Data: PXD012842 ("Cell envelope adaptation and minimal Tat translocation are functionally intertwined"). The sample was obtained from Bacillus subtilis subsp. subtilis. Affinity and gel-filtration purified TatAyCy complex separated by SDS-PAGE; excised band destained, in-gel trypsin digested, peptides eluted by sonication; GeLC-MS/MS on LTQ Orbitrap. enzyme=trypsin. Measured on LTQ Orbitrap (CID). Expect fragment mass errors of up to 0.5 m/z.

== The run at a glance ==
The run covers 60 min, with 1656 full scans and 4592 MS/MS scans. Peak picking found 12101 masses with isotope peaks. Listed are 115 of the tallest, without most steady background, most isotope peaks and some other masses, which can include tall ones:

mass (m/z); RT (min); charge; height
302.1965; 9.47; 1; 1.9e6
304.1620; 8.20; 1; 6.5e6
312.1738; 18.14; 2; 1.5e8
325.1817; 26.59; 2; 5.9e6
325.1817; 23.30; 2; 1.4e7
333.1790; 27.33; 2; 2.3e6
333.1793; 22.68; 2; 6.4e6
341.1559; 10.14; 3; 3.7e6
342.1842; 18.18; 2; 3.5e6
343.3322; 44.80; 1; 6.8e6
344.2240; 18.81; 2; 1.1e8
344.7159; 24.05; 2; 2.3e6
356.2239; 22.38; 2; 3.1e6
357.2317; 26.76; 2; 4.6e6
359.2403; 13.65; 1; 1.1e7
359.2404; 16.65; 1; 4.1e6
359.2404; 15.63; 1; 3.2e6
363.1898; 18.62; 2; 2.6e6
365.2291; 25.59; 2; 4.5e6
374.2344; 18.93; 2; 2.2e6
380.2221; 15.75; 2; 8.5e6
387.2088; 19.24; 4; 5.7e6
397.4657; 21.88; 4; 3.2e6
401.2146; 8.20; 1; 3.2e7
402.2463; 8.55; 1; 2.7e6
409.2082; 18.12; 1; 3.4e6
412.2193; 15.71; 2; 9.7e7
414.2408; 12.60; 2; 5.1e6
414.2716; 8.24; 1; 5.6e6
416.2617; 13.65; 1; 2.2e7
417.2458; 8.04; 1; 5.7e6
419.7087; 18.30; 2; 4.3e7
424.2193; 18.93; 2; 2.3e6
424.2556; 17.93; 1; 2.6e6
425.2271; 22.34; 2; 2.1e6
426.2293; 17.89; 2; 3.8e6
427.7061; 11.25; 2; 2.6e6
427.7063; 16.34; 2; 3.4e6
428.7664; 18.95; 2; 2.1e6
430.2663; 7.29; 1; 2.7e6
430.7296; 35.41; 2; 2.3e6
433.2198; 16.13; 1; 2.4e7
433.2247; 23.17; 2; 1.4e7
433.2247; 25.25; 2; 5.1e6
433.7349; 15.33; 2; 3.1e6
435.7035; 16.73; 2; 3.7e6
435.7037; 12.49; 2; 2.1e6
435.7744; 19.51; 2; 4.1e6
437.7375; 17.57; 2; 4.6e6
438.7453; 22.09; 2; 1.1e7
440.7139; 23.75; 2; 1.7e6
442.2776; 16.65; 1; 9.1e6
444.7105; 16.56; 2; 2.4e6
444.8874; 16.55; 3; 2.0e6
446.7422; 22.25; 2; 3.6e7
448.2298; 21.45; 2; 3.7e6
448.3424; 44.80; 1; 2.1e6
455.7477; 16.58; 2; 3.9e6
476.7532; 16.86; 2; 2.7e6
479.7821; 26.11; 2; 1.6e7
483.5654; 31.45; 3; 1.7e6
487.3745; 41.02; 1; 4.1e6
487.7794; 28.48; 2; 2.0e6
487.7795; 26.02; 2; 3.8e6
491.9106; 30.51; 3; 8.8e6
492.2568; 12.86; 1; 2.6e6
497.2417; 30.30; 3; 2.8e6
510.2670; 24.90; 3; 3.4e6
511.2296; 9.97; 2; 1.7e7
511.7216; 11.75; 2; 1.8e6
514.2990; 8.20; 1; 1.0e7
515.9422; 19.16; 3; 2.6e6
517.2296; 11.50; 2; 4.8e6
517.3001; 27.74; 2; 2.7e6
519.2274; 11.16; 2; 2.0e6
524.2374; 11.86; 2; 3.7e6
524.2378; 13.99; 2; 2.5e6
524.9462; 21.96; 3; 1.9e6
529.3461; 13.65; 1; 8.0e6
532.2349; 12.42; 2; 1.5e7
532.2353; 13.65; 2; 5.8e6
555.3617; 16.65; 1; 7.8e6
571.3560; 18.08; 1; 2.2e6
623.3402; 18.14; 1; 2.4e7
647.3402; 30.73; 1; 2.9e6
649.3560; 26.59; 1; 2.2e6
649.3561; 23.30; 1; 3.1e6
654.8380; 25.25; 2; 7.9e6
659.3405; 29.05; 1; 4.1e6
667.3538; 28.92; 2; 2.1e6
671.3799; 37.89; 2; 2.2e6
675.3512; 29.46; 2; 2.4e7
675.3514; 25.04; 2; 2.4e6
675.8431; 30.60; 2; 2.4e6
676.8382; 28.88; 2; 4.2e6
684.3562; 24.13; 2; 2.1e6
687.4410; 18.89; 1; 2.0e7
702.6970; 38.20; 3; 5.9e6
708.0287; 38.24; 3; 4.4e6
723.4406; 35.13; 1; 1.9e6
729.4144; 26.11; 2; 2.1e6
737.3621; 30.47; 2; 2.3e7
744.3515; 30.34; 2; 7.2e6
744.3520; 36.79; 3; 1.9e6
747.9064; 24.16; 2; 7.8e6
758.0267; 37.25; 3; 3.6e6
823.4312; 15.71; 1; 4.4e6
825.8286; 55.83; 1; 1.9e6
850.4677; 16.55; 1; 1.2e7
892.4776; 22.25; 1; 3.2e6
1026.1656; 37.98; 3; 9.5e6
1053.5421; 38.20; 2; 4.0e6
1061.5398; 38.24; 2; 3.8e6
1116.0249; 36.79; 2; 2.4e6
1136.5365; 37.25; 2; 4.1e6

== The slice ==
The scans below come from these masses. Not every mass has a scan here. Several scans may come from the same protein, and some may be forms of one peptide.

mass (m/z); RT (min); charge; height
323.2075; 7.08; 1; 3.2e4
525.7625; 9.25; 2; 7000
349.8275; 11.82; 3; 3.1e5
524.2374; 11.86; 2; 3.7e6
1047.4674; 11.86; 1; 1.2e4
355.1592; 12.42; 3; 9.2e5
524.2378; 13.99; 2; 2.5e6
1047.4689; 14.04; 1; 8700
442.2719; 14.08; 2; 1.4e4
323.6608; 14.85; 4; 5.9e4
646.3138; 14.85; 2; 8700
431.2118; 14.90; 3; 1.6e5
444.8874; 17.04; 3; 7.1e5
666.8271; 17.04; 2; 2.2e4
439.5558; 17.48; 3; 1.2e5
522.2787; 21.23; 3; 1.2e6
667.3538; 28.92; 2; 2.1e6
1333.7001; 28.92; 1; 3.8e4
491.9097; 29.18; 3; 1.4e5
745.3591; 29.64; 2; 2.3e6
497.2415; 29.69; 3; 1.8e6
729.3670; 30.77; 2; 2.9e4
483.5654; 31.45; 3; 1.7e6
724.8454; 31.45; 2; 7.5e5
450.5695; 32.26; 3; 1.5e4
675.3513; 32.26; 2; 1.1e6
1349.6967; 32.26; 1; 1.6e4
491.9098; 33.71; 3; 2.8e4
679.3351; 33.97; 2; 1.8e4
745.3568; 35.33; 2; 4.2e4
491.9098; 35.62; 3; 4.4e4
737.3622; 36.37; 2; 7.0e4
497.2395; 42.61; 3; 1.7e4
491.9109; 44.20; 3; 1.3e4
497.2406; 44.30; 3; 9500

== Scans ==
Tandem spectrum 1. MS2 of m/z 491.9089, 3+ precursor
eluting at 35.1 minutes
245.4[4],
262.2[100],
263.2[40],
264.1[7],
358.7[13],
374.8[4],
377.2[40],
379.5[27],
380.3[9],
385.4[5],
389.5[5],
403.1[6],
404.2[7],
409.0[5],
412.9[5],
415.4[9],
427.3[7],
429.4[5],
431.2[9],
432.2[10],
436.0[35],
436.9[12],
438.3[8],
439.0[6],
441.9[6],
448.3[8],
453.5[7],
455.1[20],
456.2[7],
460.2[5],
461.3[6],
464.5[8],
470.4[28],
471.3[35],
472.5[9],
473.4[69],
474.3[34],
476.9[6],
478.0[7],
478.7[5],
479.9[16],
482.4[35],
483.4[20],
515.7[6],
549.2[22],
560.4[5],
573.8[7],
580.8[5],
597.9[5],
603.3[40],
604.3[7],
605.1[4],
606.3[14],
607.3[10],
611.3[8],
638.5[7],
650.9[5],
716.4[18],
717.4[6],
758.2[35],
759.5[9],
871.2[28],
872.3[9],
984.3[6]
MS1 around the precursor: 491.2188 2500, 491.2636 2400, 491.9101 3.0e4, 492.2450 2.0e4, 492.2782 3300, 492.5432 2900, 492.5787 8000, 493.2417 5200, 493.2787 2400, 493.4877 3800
Ion assignments: 262.2 is y2, 377.2 is y3, 603.3 is y5, 758.2 is b6, 436.0 is b7++, 871.2 is b7, 379.5 is b6++, 549.2 is b9++, 716.4 is y6, 358.7 is y6++, 432.2 is y7++, 872.3 is b7 iso1, 611.3 is b5, 604.3 is y5 iso1, 717.4 is y6 iso1, 984.3 is b8
Suggested sequence: (+26)-HGENFM(ox)ILLDSR, 75%
Source protein: Small ribosomal subunit protein uS4 (rpsD, P21466), if the peptide is right

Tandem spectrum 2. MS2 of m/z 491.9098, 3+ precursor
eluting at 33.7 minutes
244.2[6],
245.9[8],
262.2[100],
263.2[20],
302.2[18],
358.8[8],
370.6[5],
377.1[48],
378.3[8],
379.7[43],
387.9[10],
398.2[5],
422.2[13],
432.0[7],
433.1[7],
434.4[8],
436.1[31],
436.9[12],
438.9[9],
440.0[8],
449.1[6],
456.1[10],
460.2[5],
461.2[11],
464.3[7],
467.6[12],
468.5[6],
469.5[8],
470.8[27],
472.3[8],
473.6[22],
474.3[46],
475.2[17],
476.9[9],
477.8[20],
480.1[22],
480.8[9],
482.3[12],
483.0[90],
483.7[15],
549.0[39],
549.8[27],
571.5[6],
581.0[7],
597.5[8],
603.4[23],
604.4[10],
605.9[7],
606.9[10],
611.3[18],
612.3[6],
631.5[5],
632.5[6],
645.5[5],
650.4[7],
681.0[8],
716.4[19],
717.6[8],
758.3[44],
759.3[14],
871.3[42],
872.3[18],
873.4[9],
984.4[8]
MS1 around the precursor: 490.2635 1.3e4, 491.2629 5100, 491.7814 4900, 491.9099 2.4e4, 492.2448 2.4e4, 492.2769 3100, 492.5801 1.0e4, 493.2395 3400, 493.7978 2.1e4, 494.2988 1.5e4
Ion assignments: 262.2 is y2, 377.1 is y3, 758.3 is b6, 379.7 is b6++, 871.3 is b7, 549.0 is b9++, 436.1 is b7++, 603.4 is y5, 716.4 is y6, 611.3 is b5, 302.2 is y5++, 872.3 is b7 iso1, 483.7 is b8-H2O++, 759.3 is b6 iso1, 604.4 is y5 iso1, 606.9 is b10++, 378.3 is y3 iso1, 472.3 is y4-H2O, 358.8 is y6++, 984.4 is b8, 650.4 is b11++, 464.3 is b4, 244.2 is y2-H2O, 612.3 is b5 iso1
Suggested sequence: (+26)-HGENFM(ox)ILLDSR, 85%
Source protein: Small ribosomal subunit protein uS4 (rpsD, P21466)

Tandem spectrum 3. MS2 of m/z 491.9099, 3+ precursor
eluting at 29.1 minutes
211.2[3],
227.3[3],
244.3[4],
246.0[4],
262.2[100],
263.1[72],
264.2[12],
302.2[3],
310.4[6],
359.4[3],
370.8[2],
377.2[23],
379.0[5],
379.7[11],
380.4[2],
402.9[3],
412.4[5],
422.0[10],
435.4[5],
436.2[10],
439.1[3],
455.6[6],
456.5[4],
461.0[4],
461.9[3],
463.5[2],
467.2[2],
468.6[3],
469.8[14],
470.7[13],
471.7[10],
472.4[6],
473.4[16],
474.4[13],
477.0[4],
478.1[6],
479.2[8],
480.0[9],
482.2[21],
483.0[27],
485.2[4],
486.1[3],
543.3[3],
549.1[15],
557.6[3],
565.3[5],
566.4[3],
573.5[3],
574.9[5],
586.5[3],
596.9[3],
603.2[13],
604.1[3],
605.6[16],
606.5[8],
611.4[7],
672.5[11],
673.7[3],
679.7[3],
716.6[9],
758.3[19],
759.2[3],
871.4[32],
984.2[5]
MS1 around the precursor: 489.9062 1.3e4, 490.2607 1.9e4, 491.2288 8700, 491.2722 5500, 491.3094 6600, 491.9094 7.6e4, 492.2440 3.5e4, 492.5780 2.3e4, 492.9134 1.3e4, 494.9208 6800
Same precursor as scan 2, but 5 min earlier. A modification may sit on another residue here, which would move the fragments between the two sites. The peaks in common include that scan's b6++, b7, b7++, b9++, y2, y3, y5 and y5++.
Ion assignments: 262.2 is y2, 871.4 is b7, 377.2 is y3, 758.3 is b6, 549.1 is b9++, 603.2 is y5, 379.7 is b6++, 436.2 is b7++, 604.1 is y5 iso1, 302.2 is y5++, 759.2 is b6 iso1
Suggested sequence: (ac)-HGENFMILLDSR, 85%
Source protein: Small ribosomal subunit protein uS4 (rpsD, P21466)

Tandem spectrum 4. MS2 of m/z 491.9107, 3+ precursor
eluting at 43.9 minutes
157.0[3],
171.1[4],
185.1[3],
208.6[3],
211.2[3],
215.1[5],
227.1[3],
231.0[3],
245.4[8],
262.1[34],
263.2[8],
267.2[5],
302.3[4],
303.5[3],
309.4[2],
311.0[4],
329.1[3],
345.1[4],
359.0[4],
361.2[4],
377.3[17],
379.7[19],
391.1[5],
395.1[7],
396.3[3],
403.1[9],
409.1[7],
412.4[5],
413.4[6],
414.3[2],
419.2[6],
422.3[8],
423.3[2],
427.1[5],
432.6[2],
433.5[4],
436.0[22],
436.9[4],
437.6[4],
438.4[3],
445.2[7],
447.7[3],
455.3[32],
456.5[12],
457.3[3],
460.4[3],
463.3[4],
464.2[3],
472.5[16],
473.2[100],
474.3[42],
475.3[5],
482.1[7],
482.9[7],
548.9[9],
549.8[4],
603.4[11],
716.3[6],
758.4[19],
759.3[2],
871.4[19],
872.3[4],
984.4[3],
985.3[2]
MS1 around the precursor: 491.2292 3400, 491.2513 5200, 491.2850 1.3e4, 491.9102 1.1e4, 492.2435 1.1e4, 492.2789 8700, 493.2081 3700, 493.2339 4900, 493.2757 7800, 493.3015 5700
Ion assignments: none
Suggested sequence: no confident match

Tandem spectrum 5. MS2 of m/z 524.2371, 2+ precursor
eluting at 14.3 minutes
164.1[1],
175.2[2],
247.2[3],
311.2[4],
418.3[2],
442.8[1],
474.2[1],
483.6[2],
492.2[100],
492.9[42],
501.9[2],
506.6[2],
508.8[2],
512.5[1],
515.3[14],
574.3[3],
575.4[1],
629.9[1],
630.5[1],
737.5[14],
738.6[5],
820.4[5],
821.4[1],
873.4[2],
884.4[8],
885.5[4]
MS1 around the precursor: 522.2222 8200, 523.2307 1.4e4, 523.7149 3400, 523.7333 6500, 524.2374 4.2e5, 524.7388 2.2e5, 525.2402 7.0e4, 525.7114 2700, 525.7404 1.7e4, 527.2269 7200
Ion assignments: 737.5 is y6, 515.3 is precursor-H2O++, 884.4 is y7, 738.6 is y6 iso1, 885.5 is y7 iso1, 311.2 is b2, 574.3 is y5, 873.4 is b7, 418.3 is y3, 175.2 is y1, 575.4 is y5 iso1, 474.2 is b3
Suggested sequence: (+26)-HM(ox)YGVNER, 85%
Source protein: Small ribosomal subunit protein uS4 (rpsD, P21466)

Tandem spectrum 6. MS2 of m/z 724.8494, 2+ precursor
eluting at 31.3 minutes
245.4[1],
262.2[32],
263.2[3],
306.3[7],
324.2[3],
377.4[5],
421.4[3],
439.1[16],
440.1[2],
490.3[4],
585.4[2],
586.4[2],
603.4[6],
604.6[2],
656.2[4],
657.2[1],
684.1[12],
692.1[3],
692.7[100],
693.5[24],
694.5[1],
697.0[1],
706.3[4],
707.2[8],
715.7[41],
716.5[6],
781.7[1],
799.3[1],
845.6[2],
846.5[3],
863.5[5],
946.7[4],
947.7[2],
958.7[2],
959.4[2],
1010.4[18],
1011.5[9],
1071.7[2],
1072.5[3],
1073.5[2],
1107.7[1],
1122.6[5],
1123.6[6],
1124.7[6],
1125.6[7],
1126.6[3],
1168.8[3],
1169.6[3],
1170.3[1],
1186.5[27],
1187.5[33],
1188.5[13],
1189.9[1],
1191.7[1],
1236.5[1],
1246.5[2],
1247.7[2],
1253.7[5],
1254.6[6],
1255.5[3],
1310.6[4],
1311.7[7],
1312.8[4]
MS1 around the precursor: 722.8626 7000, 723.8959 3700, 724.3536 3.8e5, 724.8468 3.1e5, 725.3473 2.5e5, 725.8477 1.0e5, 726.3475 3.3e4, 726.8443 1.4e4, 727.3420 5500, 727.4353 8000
Compared with scan 2, the neutral mass is about 25.02 Da lighter. The peaks in common include scan 2's y2, y3 and y5. Shifted by that mass: that scan's b4 to 439.1.
Ion assignments: 715.7 is precursor-H2O++, 1187.5 is b10, 262.2 is y2, 1010.4 is y8, 439.1 is b4, 1188.5 is b10 iso1, 1011.5 is y8 iso1, 1311.7 is y11, 1125.6 is y9, 306.3 is b3-H2O, 603.4 is y5, 1254.6 is y10, 863.5 is y7, 377.4 is y3, 490.3 is y4, 1312.8 is y11 iso1, 1255.5 is y10 iso1, 1072.5 is b9, 1169.6 is b10-H2O, 1126.6 is y9 iso1, 421.4 is b4-H2O, 324.2 is b3, 440.1 is b4 iso1, 1073.5 is b9 iso1, 604.6 is y5 iso1
Suggested sequence: HGEN(deam)FM(ox)ILLDSR, 90%
Source protein: Small ribosomal subunit protein uS4 (rpsD, P21466)

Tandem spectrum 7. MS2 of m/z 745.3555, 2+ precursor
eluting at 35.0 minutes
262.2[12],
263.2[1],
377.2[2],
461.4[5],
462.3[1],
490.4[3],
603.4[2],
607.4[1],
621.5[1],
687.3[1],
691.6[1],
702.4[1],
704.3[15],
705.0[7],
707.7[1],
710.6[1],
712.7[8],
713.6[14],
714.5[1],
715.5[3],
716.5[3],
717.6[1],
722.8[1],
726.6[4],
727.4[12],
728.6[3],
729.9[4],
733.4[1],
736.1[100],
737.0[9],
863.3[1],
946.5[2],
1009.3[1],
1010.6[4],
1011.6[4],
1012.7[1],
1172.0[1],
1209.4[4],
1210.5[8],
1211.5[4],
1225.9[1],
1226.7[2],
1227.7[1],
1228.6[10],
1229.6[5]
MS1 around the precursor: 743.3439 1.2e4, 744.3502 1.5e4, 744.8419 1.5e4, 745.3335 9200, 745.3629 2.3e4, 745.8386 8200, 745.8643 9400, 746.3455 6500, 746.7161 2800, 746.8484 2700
Relative to scan 3, the neutral mass is about 15.99 Da heavier. The peaks in common include that scan's y2, y3 and y5.
Ion assignments: 736.1 is precursor-H2O++, 262.2 is y2, 1228.6 is b10, 1210.5 is b10-H2O, 1229.6 is b10 iso1, 1010.6 is y8, 1011.6 is y8 iso1, 490.4 is y4, 603.4 is y5, 377.2 is y3
Suggested sequence: (ac)-HGENFM(ox)ILLDSR, 85%
Source protein: Small ribosomal subunit protein uS4 (rpsD, P21466)

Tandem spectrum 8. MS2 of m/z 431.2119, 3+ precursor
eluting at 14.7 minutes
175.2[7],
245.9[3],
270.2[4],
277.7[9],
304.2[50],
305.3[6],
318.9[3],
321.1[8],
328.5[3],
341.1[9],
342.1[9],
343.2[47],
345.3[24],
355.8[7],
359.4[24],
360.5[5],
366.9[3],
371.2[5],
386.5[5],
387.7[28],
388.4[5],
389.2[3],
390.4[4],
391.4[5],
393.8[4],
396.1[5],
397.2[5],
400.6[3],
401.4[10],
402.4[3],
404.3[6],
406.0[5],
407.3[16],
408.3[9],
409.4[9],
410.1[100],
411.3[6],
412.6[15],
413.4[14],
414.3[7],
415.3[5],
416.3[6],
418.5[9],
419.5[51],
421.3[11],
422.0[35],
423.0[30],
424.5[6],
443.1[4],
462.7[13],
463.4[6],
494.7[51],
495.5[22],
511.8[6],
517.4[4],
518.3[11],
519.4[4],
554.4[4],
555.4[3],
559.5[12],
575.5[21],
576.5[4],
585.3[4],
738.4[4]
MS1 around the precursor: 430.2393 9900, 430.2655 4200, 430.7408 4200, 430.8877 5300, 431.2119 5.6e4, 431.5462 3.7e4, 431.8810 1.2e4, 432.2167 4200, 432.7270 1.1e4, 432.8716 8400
Ion assignments: 494.7 is b8++, 304.2 is y2, 387.7 is b6++, 359.4 is b5++, 407.3 is b3, 559.5 is b9++, 518.3 is y4, 277.7 is b4++, 175.2 is y1, 511.8 is y8++, 519.4 is y4 iso1, 554.4 is b4, 270.2 is b2, 738.4 is y6
Suggested sequence: LRHM(ox)YGVN(deam)ER, 99%
Source protein: Small ribosomal subunit protein uS4 (rpsD, P21466)

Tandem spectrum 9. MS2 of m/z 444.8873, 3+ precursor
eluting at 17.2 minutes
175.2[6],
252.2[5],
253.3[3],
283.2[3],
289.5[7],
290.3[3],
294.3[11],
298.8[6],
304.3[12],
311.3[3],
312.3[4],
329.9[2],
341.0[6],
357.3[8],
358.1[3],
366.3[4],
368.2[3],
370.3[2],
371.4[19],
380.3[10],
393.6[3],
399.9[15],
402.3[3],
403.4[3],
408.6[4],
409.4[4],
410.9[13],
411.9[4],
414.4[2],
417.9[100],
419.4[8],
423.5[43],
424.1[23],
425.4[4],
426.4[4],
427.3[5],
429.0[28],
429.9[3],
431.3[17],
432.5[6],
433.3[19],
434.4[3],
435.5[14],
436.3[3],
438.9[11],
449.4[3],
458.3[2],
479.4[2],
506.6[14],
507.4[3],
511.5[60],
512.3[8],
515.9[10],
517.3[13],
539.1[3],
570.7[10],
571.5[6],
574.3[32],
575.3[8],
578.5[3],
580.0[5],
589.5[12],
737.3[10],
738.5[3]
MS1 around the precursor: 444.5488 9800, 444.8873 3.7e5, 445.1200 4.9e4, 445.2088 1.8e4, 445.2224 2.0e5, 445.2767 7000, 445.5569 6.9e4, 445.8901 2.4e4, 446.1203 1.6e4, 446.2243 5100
Relative to scan 8, this peptide measures about 41.03 Da heavier. Recurring here: scan 8's y1, y2 and y8++. Moved by the same mass, divided by the ion's charge: that scan's b5++ to 380.3.
Ion assignments: 417.9 is y3, 511.5 is y8++, 574.3 is y5, 431.3 is b3-H2O, 399.9 is b6-H2O++, 517.3 is y4, 304.3 is y2, 589.5 is y9++, 438.9 is precursor-H2O+++, 294.3 is b2-H2O, 380.3 is b5++, 737.3 is y6, 575.3 is y5 iso1, 175.2 is y1, 432.5 is b3-H2O iso1, 312.3 is b2
Suggested sequence: (ac)-LRHM(ox)YGVNER, 85%
Source protein: Small ribosomal subunit protein uS4 (rpsD, P21466)

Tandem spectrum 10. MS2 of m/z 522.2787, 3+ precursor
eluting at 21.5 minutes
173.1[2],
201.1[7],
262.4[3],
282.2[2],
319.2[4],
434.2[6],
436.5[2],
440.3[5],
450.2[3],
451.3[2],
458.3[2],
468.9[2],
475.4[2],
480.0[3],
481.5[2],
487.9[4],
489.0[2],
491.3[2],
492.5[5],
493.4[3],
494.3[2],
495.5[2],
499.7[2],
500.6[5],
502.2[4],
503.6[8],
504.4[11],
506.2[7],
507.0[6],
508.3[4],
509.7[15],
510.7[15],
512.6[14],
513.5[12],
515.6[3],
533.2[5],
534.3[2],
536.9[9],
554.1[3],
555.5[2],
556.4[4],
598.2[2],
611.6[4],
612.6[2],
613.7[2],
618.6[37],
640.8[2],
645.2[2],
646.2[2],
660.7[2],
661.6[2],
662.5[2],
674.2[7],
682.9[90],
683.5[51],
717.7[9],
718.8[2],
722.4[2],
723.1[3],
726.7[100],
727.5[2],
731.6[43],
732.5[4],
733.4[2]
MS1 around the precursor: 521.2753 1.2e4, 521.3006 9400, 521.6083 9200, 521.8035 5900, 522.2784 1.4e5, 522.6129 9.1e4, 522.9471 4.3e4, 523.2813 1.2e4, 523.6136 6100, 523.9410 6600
Ion assignments: 726.7 is y12++, 682.9 is y11++, 618.6 is y10++, 717.7 is y12-H2O++ or y12-NH3++, 536.9 is y9++, 201.1 is b2, 173.1 is a2
Suggested sequence: LSEYGLQLQEKQ(deam)K, 80% or LSEYGLQLQ(deam)EKQK, 10% or LSEYGLQ(deam)LQEKQK, 5%
Localization is not certain.
Source protein: Small ribosomal subunit protein uS4 (rpsD, P21466)

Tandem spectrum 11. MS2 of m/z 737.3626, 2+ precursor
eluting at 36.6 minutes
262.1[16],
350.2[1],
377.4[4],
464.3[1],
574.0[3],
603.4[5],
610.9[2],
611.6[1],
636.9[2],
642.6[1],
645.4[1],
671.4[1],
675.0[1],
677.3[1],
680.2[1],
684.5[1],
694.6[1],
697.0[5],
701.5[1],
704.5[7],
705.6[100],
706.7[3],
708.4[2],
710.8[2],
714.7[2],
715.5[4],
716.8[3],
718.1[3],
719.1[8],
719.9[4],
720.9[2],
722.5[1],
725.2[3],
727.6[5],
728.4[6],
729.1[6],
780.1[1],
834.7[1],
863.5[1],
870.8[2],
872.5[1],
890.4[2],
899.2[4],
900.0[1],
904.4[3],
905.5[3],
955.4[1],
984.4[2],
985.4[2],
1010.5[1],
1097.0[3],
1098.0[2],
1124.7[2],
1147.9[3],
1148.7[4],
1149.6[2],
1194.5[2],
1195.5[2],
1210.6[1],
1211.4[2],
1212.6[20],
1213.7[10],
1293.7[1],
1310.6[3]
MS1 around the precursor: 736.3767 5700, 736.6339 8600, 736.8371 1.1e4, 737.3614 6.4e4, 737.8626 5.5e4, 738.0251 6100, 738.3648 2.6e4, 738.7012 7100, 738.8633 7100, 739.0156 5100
The same neutral mass as scan 2, in a different charge state, but 3 min later. Recurring here: scan 2's b8, y2 and y5.
Ion assignments: 1212.6 is b10, 262.1 is y2, 1213.7 is b10 iso1, 728.4 is precursor-H2O++, 603.4 is y5, 1310.6 is y11, 1124.7 is y9, 984.4 is b8
Suggested sequence: (+26)-HGENFM(ox)ILLDSR, 90%
Source protein: Small ribosomal subunit protein uS4 (rpsD, P21466)

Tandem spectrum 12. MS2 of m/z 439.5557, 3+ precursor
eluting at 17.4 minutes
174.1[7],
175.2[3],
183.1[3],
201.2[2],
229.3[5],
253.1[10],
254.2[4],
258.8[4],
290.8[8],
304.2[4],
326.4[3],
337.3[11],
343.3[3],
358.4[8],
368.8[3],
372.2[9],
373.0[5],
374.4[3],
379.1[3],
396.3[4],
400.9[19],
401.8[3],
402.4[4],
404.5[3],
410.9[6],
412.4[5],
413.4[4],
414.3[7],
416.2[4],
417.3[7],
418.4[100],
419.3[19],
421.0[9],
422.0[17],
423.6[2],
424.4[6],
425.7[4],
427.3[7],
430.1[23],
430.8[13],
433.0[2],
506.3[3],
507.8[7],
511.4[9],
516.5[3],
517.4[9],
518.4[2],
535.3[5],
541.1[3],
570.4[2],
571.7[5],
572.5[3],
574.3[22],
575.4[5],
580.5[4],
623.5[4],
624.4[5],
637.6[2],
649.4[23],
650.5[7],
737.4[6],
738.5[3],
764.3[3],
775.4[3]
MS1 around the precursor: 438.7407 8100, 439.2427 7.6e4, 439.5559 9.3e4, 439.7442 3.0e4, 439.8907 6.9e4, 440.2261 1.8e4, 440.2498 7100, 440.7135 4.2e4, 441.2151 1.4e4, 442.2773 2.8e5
Relative to scan 5, the neutral mass is about 269.19 Da heavier. The peaks in common include that scan's y3, y5 and y6.
Ion assignments: 418.4 is y3, 574.3 is y5, 400.9 is b6++, 419.3 is y3 iso1, 511.4 is y8++, 372.2 is b5++, 517.4 is y4, 737.4 is y6, 575.4 is y5 iso1, 304.2 is y2, 738.5 is y6 iso1, 518.4 is y4 iso1
Suggested sequence: (+26)-LRHM(ox)YGVNER, 85%
Source protein: Small ribosomal subunit protein uS4 (rpsD, P21466)

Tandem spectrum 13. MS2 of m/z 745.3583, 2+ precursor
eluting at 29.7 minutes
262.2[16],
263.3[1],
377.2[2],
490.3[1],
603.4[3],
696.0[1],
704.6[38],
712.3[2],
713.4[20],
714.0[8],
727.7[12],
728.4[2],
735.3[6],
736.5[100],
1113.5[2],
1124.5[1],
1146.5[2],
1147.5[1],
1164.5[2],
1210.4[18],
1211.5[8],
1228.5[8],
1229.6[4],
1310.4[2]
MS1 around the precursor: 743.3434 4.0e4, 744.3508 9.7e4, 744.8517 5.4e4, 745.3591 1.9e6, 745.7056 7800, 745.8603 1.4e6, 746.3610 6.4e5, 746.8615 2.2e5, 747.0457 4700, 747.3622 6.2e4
The same precursor as scan 7, but 5 min earlier. Recurring here: scan 7's b10, y2, y3, y4 and y5.
Ion assignments: 736.5 is precursor-H2O++, 262.2 is y2, 1228.5 is b10, 1229.6 is b10 iso1, 603.4 is y5, 1113.5 is b9, 377.2 is y3, 490.3 is y4
Suggested sequence: (ac)-HGENFM(ox)ILLDSR, 85%
Source protein: Small ribosomal subunit protein uS4 (rpsD, P21466)

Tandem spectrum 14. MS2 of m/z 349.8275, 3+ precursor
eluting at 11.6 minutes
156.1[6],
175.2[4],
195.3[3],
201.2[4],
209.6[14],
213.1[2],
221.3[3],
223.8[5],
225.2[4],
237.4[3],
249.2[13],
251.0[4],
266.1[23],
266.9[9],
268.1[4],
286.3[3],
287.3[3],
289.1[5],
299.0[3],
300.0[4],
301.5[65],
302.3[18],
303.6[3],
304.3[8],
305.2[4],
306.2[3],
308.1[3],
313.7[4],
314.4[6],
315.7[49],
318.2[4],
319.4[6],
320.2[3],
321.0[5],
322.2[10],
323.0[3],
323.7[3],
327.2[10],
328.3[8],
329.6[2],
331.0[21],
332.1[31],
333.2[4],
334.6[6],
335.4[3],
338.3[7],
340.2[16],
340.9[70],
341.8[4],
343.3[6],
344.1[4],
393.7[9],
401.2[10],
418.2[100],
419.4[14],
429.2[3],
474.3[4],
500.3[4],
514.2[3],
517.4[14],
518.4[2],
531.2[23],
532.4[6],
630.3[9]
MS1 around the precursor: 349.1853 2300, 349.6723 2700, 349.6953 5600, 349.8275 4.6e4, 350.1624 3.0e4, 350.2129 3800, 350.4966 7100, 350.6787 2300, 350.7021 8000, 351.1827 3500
Compared with scan 9, this peptide measures about 285.18 Da lighter. Shared peaks include that scan's y1, y2, y3 and y4.
Ion assignments: 418.2 is y3, 315.7 is b5++, 266.1 is b4++, 531.2 is b4, 209.6 is y3++, 419.4 is y3 iso1, 517.4 is y4, 401.2 is y3-NH3, 630.3 is b5, 304.3 is y2, 532.4 is b4 iso1, 175.2 is y1, 474.3 is b3, 518.4 is y4 iso1
Suggested sequence: (ac)-HMYGVNER, 80%
Source protein: Small ribosomal subunit protein uS4 (rpsD, P21466), if the peptide is right

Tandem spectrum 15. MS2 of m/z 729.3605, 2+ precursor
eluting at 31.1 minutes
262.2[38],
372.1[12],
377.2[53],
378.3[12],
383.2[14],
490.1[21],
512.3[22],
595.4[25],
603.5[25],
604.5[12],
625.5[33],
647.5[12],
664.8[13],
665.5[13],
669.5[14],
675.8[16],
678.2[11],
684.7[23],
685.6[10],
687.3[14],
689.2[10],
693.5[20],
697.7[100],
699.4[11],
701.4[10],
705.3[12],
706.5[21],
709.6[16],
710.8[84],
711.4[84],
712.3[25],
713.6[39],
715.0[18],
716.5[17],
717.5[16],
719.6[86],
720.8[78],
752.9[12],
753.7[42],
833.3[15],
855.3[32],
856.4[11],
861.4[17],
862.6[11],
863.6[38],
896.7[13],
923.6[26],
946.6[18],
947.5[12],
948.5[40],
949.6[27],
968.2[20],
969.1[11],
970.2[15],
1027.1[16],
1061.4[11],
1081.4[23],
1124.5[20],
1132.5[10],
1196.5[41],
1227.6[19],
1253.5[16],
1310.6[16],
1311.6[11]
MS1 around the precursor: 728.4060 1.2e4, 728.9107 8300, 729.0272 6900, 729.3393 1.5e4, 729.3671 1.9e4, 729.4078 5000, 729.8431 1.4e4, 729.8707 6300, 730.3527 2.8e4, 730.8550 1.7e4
Ion assignments: none
Suggested sequence: not identified

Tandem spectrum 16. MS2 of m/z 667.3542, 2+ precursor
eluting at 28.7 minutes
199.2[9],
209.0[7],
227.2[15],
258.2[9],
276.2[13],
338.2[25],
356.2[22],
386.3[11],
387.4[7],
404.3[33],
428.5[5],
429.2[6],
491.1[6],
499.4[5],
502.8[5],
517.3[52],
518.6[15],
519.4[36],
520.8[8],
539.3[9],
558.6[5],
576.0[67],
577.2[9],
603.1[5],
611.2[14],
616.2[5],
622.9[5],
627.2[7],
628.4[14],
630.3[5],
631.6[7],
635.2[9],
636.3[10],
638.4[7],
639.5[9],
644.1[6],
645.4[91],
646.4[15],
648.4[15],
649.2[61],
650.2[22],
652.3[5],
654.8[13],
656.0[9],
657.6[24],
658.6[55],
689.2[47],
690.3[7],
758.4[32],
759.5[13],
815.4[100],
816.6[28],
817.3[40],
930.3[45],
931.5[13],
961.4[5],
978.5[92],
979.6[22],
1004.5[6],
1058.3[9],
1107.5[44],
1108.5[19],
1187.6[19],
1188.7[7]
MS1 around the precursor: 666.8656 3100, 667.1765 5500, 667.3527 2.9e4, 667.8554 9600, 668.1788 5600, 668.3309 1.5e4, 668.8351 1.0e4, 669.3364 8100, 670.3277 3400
Ion assignments: 815.4 is y7, 978.5 is y8, 645.4 is y5, 658.6 is precursor-H2O++, 517.3 is y4, 689.2 is b6, 930.3 is b8, 1107.5 is y9, 817.3 is b7, 404.3 is y3, 758.4 is y6, 816.6 is y7 iso1, 338.2 is b3-H2O, 979.6 is y8 iso1, 356.2 is b3, 1108.5 is y9 iso1, 1187.6 is b10, 646.4 is y5 iso1, 227.2 is b2, 628.4 is y5-NH3, 276.2 is y2, 931.5 is b8 iso1, 759.5 is y6 iso1, 199.2 is a2, 209.0 is b2-H2O, 1188.7 is b10 iso1, 627.2 is y5-H2O, 690.3 is b6 iso1, 491.1 is a4, 961.4 is y8-NH3
Suggested sequence: (+26)-LSEYGLQLQEK, 90%
Source protein: Small ribosomal subunit protein uS4 (rpsD, P21466)

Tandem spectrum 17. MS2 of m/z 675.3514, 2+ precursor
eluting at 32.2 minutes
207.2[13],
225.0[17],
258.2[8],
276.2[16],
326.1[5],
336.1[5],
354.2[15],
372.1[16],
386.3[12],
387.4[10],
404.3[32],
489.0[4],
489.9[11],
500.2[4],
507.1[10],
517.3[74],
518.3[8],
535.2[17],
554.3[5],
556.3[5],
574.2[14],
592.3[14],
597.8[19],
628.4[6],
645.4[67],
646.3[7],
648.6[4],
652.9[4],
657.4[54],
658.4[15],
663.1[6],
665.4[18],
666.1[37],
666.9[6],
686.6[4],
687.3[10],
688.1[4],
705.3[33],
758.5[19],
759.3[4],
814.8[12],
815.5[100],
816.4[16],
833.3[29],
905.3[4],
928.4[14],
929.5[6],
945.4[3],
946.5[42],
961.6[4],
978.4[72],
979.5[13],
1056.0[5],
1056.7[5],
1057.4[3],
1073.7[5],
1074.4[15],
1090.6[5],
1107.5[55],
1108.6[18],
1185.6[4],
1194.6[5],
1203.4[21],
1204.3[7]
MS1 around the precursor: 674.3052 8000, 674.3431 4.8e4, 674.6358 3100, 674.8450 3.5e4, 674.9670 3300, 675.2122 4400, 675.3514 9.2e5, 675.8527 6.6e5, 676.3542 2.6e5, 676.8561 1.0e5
Relative to scan 16, the neutral mass is about 15.99 Da heavier. Shared peaks include scan 16's y2, y3, y4, y5, y6, y7, y8 and y9. Moved by the same mass: that scan's b3 to 372.1, b6 to 705.3, b7 to 833.3, b8 to 946.5.
Ion assignments: 815.5 is y7, 517.3 is y4, 978.4 is y8, 645.4 is y5, 1107.5 is y9, 946.5 is b8, 666.1 is precursor-H2O++, 705.3 is b6, 404.3 is y3, 833.3 is b7, 597.8 is y10++, 758.5 is y6, 1108.6 is y9 iso1, 535.2 is b4, 225.0 is b2-H2O, 372.1 is b3, 276.2 is y2, 1074.4 is b9, 354.2 is b3-H2O, 928.4 is b8-H2O, 592.3 is b5, 574.2 is b5-H2O, 979.5 is y8 iso1, 489.9 is y8++, 687.3 is b6-H2O, 507.1 is a4, 258.2 is y2-H2O, 518.3 is y4 iso1, 646.3 is y5 iso1, 628.4 is y5-NH3, 1194.6 is y10, 554.3 is y9++, 1090.6 is y9-NH3, 500.2 is y4-NH3, 1185.6 is b10-H2O, 759.3 is y6 iso1, 961.6 is y8-NH3, 688.1 is b6-H2O iso1
Suggested sequence: (ac)-LSEYGLQLQEK, 85%
Source protein: Small ribosomal subunit protein uS4 (rpsD, P21466)

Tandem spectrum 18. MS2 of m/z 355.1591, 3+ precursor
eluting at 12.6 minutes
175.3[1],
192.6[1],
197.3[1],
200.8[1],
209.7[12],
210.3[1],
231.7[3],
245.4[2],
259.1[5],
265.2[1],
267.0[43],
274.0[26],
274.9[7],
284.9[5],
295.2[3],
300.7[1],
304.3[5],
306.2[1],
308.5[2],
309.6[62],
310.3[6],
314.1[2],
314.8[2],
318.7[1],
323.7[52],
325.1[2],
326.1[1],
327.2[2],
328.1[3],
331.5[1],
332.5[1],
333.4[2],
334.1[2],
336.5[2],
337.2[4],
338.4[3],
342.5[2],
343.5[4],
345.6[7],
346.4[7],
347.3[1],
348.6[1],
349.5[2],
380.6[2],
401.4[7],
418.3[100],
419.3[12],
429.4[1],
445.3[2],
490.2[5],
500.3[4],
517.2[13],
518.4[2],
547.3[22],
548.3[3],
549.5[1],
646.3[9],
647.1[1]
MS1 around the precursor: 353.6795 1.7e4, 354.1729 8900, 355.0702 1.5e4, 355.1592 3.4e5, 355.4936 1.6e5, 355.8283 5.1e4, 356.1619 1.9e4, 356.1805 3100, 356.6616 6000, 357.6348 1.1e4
Against scan 9, the neutral mass is about 269.18 Da lighter. Recurring here: that scan's y2, y3 and y4.
Ion assignments: 418.3 is y3, 323.7 is b5++, 274.0 is b4++, 547.3 is b4, 517.2 is y4, 419.3 is y3 iso1, 209.7 is y3++, 646.3 is b5, 304.3 is y2, 490.2 is b3, 259.1 is y4++, 548.3 is b4 iso1, 518.4 is y4 iso1, 647.1 is b5 iso1
Suggested sequence: (ac)-HM(ox)YGVNER, 80%
Source protein: Small ribosomal subunit protein uS4 (rpsD, P21466), if the peptide is right

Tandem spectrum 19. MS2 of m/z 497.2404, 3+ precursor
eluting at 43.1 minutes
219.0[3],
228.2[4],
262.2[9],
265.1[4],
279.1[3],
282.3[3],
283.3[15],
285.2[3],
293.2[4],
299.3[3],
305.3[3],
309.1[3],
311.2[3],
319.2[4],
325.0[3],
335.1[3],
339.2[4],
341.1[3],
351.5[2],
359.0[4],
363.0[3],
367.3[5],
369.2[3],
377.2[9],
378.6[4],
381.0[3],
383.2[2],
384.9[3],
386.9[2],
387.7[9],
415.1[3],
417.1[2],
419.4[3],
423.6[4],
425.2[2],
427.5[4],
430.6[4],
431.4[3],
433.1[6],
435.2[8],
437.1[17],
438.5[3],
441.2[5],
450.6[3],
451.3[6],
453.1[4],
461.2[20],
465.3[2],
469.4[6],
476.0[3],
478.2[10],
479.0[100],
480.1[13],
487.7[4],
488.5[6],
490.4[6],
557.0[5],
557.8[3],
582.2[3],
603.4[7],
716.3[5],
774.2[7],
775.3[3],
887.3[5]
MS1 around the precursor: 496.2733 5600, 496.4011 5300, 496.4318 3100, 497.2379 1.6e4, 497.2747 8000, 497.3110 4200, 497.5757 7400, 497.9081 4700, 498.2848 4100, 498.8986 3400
Same neutral mass as scan 13, in a different charge state, but 13 min later. The peaks in common include scan 13's y2, y3 and y5.
Ion assignments: 377.2 is y3, 262.2 is y2, 387.7 is b6++, 435.2 is b7-H2O++, 603.4 is y5, 887.3 is b7
Suggested sequence: (ac)-HGENFM(ox)ILLDSR, 85%
Source protein: Small ribosomal subunit protein uS4 (rpsD, P21466)

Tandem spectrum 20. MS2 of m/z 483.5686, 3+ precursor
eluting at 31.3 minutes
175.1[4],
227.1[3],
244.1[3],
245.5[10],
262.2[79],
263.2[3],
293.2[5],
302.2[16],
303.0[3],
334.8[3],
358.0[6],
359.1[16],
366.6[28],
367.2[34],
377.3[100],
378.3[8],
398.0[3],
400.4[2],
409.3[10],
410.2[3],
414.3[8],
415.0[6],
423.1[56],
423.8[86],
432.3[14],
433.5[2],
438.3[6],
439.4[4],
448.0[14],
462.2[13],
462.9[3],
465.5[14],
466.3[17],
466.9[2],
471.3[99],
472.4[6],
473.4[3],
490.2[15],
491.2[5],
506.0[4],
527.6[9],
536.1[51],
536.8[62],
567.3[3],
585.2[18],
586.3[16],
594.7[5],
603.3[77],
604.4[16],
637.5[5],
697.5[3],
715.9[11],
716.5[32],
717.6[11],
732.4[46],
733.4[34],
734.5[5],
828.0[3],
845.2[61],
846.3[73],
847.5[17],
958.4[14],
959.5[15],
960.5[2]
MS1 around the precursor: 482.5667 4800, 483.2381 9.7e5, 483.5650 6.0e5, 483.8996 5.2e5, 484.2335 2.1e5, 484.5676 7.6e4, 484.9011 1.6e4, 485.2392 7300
Ion assignments: 377.3 is y3, 262.2 is y2, 603.3 is y5, 845.2 is b7, 423.1 is b7++, 536.1 is b9++, 732.4 is b6, 716.5 is y6, 366.6 is b6++, 585.2 is b5, 604.4 is y5 iso1, 359.1 is y6++ or y3-H2O, 302.2 is y5++, 490.2 is y4, 432.3 is y7++, 958.4 is b8, 717.6 is y6 iso1, 378.3 is y3 iso1, 438.3 is b4, 491.2 is y4 iso1, 637.5 is b11++, 506.0 is y8++, 175.1 is y1, 567.3 is b5-H2O, 244.1 is y2-H2O
Suggested sequence: HGENFM(ox)ILLDSR via the M+1 peak, 75% or HGEN(deam)FM(ox)ILLDSR, 10%
The 1 Da shift has two readings: isotope or deamidation.
Source protein: Small ribosomal subunit protein uS4 (rpsD, P21466)

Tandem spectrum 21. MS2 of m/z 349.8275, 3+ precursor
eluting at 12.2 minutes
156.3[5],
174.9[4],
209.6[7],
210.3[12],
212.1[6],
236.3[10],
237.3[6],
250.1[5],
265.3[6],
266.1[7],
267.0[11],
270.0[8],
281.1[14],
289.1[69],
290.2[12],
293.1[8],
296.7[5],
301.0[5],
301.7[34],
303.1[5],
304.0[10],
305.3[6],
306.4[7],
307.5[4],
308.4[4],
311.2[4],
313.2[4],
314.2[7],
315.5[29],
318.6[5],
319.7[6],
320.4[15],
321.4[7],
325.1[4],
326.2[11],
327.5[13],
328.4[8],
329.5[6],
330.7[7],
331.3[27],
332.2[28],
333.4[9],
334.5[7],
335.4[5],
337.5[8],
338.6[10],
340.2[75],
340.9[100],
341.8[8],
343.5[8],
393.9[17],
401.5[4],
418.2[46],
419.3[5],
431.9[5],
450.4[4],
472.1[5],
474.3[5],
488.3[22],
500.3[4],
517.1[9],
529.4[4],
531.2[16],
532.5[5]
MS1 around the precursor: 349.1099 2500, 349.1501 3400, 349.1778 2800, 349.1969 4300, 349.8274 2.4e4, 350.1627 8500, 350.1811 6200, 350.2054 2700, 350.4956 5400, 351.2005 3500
Compared with scan 9, this peptide measures about 285.18 Da lighter. Shared peaks include that scan's y2, y3 and y4.
Ion assignments: 418.2 is y3, 315.5 is b5++, 531.2 is b4, 304.0 is y2, 517.1 is y4, 293.1 is b2-H2O, 474.3 is b3, 419.3 is y3 iso1
Suggested sequence: (ac)-HMYGVNER, 80%
Source protein: Small ribosomal subunit protein uS4 (rpsD, P21466), if the peptide is right

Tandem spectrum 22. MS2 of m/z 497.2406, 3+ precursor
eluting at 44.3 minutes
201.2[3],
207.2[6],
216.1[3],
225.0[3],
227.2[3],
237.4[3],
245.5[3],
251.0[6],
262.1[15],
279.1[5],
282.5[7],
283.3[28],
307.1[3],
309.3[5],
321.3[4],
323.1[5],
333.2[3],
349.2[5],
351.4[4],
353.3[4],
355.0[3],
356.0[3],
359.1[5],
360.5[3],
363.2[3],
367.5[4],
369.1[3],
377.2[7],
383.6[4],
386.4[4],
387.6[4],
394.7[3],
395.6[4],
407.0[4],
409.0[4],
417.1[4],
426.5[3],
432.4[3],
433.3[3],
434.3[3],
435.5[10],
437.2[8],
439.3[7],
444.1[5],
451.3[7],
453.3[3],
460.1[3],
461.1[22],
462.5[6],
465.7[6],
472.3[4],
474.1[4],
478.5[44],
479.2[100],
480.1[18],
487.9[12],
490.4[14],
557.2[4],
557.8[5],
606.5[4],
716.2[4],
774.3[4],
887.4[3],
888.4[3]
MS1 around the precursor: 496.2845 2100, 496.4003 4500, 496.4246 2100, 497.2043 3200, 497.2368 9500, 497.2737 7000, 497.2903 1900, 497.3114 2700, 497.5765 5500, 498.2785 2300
The same precursor as scan 19. Recurring here: that scan's b7, y2 and y3.
Ion assignments: 262.1 is y2, 490.4 is y4, 435.5 is b7-H2O++, 377.2 is y3, 774.3 is b6, 887.4 is b7
Suggested sequence: (ac)-HGENFM(ox)ILLDSR, 85%
Source protein: Small ribosomal subunit protein uS4 (rpsD, P21466)

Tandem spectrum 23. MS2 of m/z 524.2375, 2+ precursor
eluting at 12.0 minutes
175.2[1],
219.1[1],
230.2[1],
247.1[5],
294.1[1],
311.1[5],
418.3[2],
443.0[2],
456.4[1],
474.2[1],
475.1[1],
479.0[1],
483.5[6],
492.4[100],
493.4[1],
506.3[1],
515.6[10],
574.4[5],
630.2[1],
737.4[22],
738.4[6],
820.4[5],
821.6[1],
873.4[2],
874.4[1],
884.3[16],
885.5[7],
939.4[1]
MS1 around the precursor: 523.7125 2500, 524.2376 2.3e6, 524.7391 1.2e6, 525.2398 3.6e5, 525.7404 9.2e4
Same precursor as scan 5, but 2 min earlier. The peaks in common include that scan's b2, b7, y3, y5, y6 and y7.
Ion assignments: 737.4 is y6, 884.3 is y7, 515.6 is precursor-H2O++, 885.5 is y7 iso1, 738.4 is y6 iso1, 574.4 is y5, 311.1 is b2, 873.4 is b7, 418.3 is y3, 874.4 is b7 iso1
Suggested sequence: (+26)-HM(ox)YGVNER, 85%
Source protein: Small ribosomal subunit protein uS4 (rpsD, P21466)

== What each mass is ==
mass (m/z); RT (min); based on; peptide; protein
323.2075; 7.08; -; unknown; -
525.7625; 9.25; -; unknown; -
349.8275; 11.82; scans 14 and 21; (ac)-HMYGVNER (uncertain); rpsD, if the peptide is right
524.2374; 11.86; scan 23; (+26)-HM(ox)YGVNER; rpsD
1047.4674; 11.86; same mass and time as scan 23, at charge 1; (+26)-HM(ox)YGVNER; rpsD
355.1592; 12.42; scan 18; (ac)-HM(ox)YGVNER (uncertain); rpsD, if the peptide is right
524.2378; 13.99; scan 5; (+26)-HM(ox)YGVNER; rpsD
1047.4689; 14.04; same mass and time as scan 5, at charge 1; (+26)-HM(ox)YGVNER; rpsD
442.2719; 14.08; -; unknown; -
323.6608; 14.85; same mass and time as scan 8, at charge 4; LRHM(ox)YGVN(deam)ER; rpsD
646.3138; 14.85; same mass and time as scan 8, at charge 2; LRHM(ox)YGVN(deam)ER; rpsD
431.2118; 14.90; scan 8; LRHM(ox)YGVN(deam)ER; rpsD
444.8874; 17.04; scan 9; (ac)-LRHM(ox)YGVNER; rpsD
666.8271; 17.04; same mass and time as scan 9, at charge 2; (ac)-LRHM(ox)YGVNER; rpsD
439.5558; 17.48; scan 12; (+26)-LRHM(ox)YGVNER; rpsD
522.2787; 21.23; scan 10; LSEYGLQLQEKQ(deam)K (site uncertain); rpsD
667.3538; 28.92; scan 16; (+26)-LSEYGLQLQEK; rpsD
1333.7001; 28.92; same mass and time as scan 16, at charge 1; (+26)-LSEYGLQLQEK; rpsD
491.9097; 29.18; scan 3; (ac)-HGENFMILLDSR; rpsD
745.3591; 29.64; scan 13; (ac)-HGENFM(ox)ILLDSR; rpsD
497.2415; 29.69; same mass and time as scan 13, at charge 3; (ac)-HGENFM(ox)ILLDSR; rpsD
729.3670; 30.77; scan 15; unknown; -
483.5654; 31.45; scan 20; HGENFM(ox)ILLDSR via the M+1 peak (uncertain); rpsD
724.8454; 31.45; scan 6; HGEN(deam)FM(ox)ILLDSR; rpsD
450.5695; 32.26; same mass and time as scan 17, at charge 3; (ac)-LSEYGLQLQEK; rpsD
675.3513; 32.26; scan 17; (ac)-LSEYGLQLQEK; rpsD
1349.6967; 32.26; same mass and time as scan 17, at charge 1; (ac)-LSEYGLQLQEK; rpsD
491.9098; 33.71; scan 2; (+26)-HGENFM(ox)ILLDSR; rpsD
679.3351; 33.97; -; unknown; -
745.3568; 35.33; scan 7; (ac)-HGENFM(ox)ILLDSR; rpsD
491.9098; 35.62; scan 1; (+26)-HGENFM(ox)ILLDSR (uncertain); rpsD, if the peptide is right
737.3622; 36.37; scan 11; (+26)-HGENFM(ox)ILLDSR; rpsD
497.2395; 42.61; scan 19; (ac)-HGENFM(ox)ILLDSR; rpsD
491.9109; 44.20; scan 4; unknown; -
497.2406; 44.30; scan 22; (ac)-HGENFM(ox)ILLDSR; rpsD

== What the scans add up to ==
- Scans 2, 3, 5, 6, 7, 8, 9, 10, 11, 12, 13, 16, 17, 19, 20, 22 and 23: 5 peptides of Small ribosomal subunit protein uS4 (rpsD, P21466). These scans cover residues 44-66 and 82-93 of its 200 residues. Scans 1, 14, 18 and 21 may belong here too.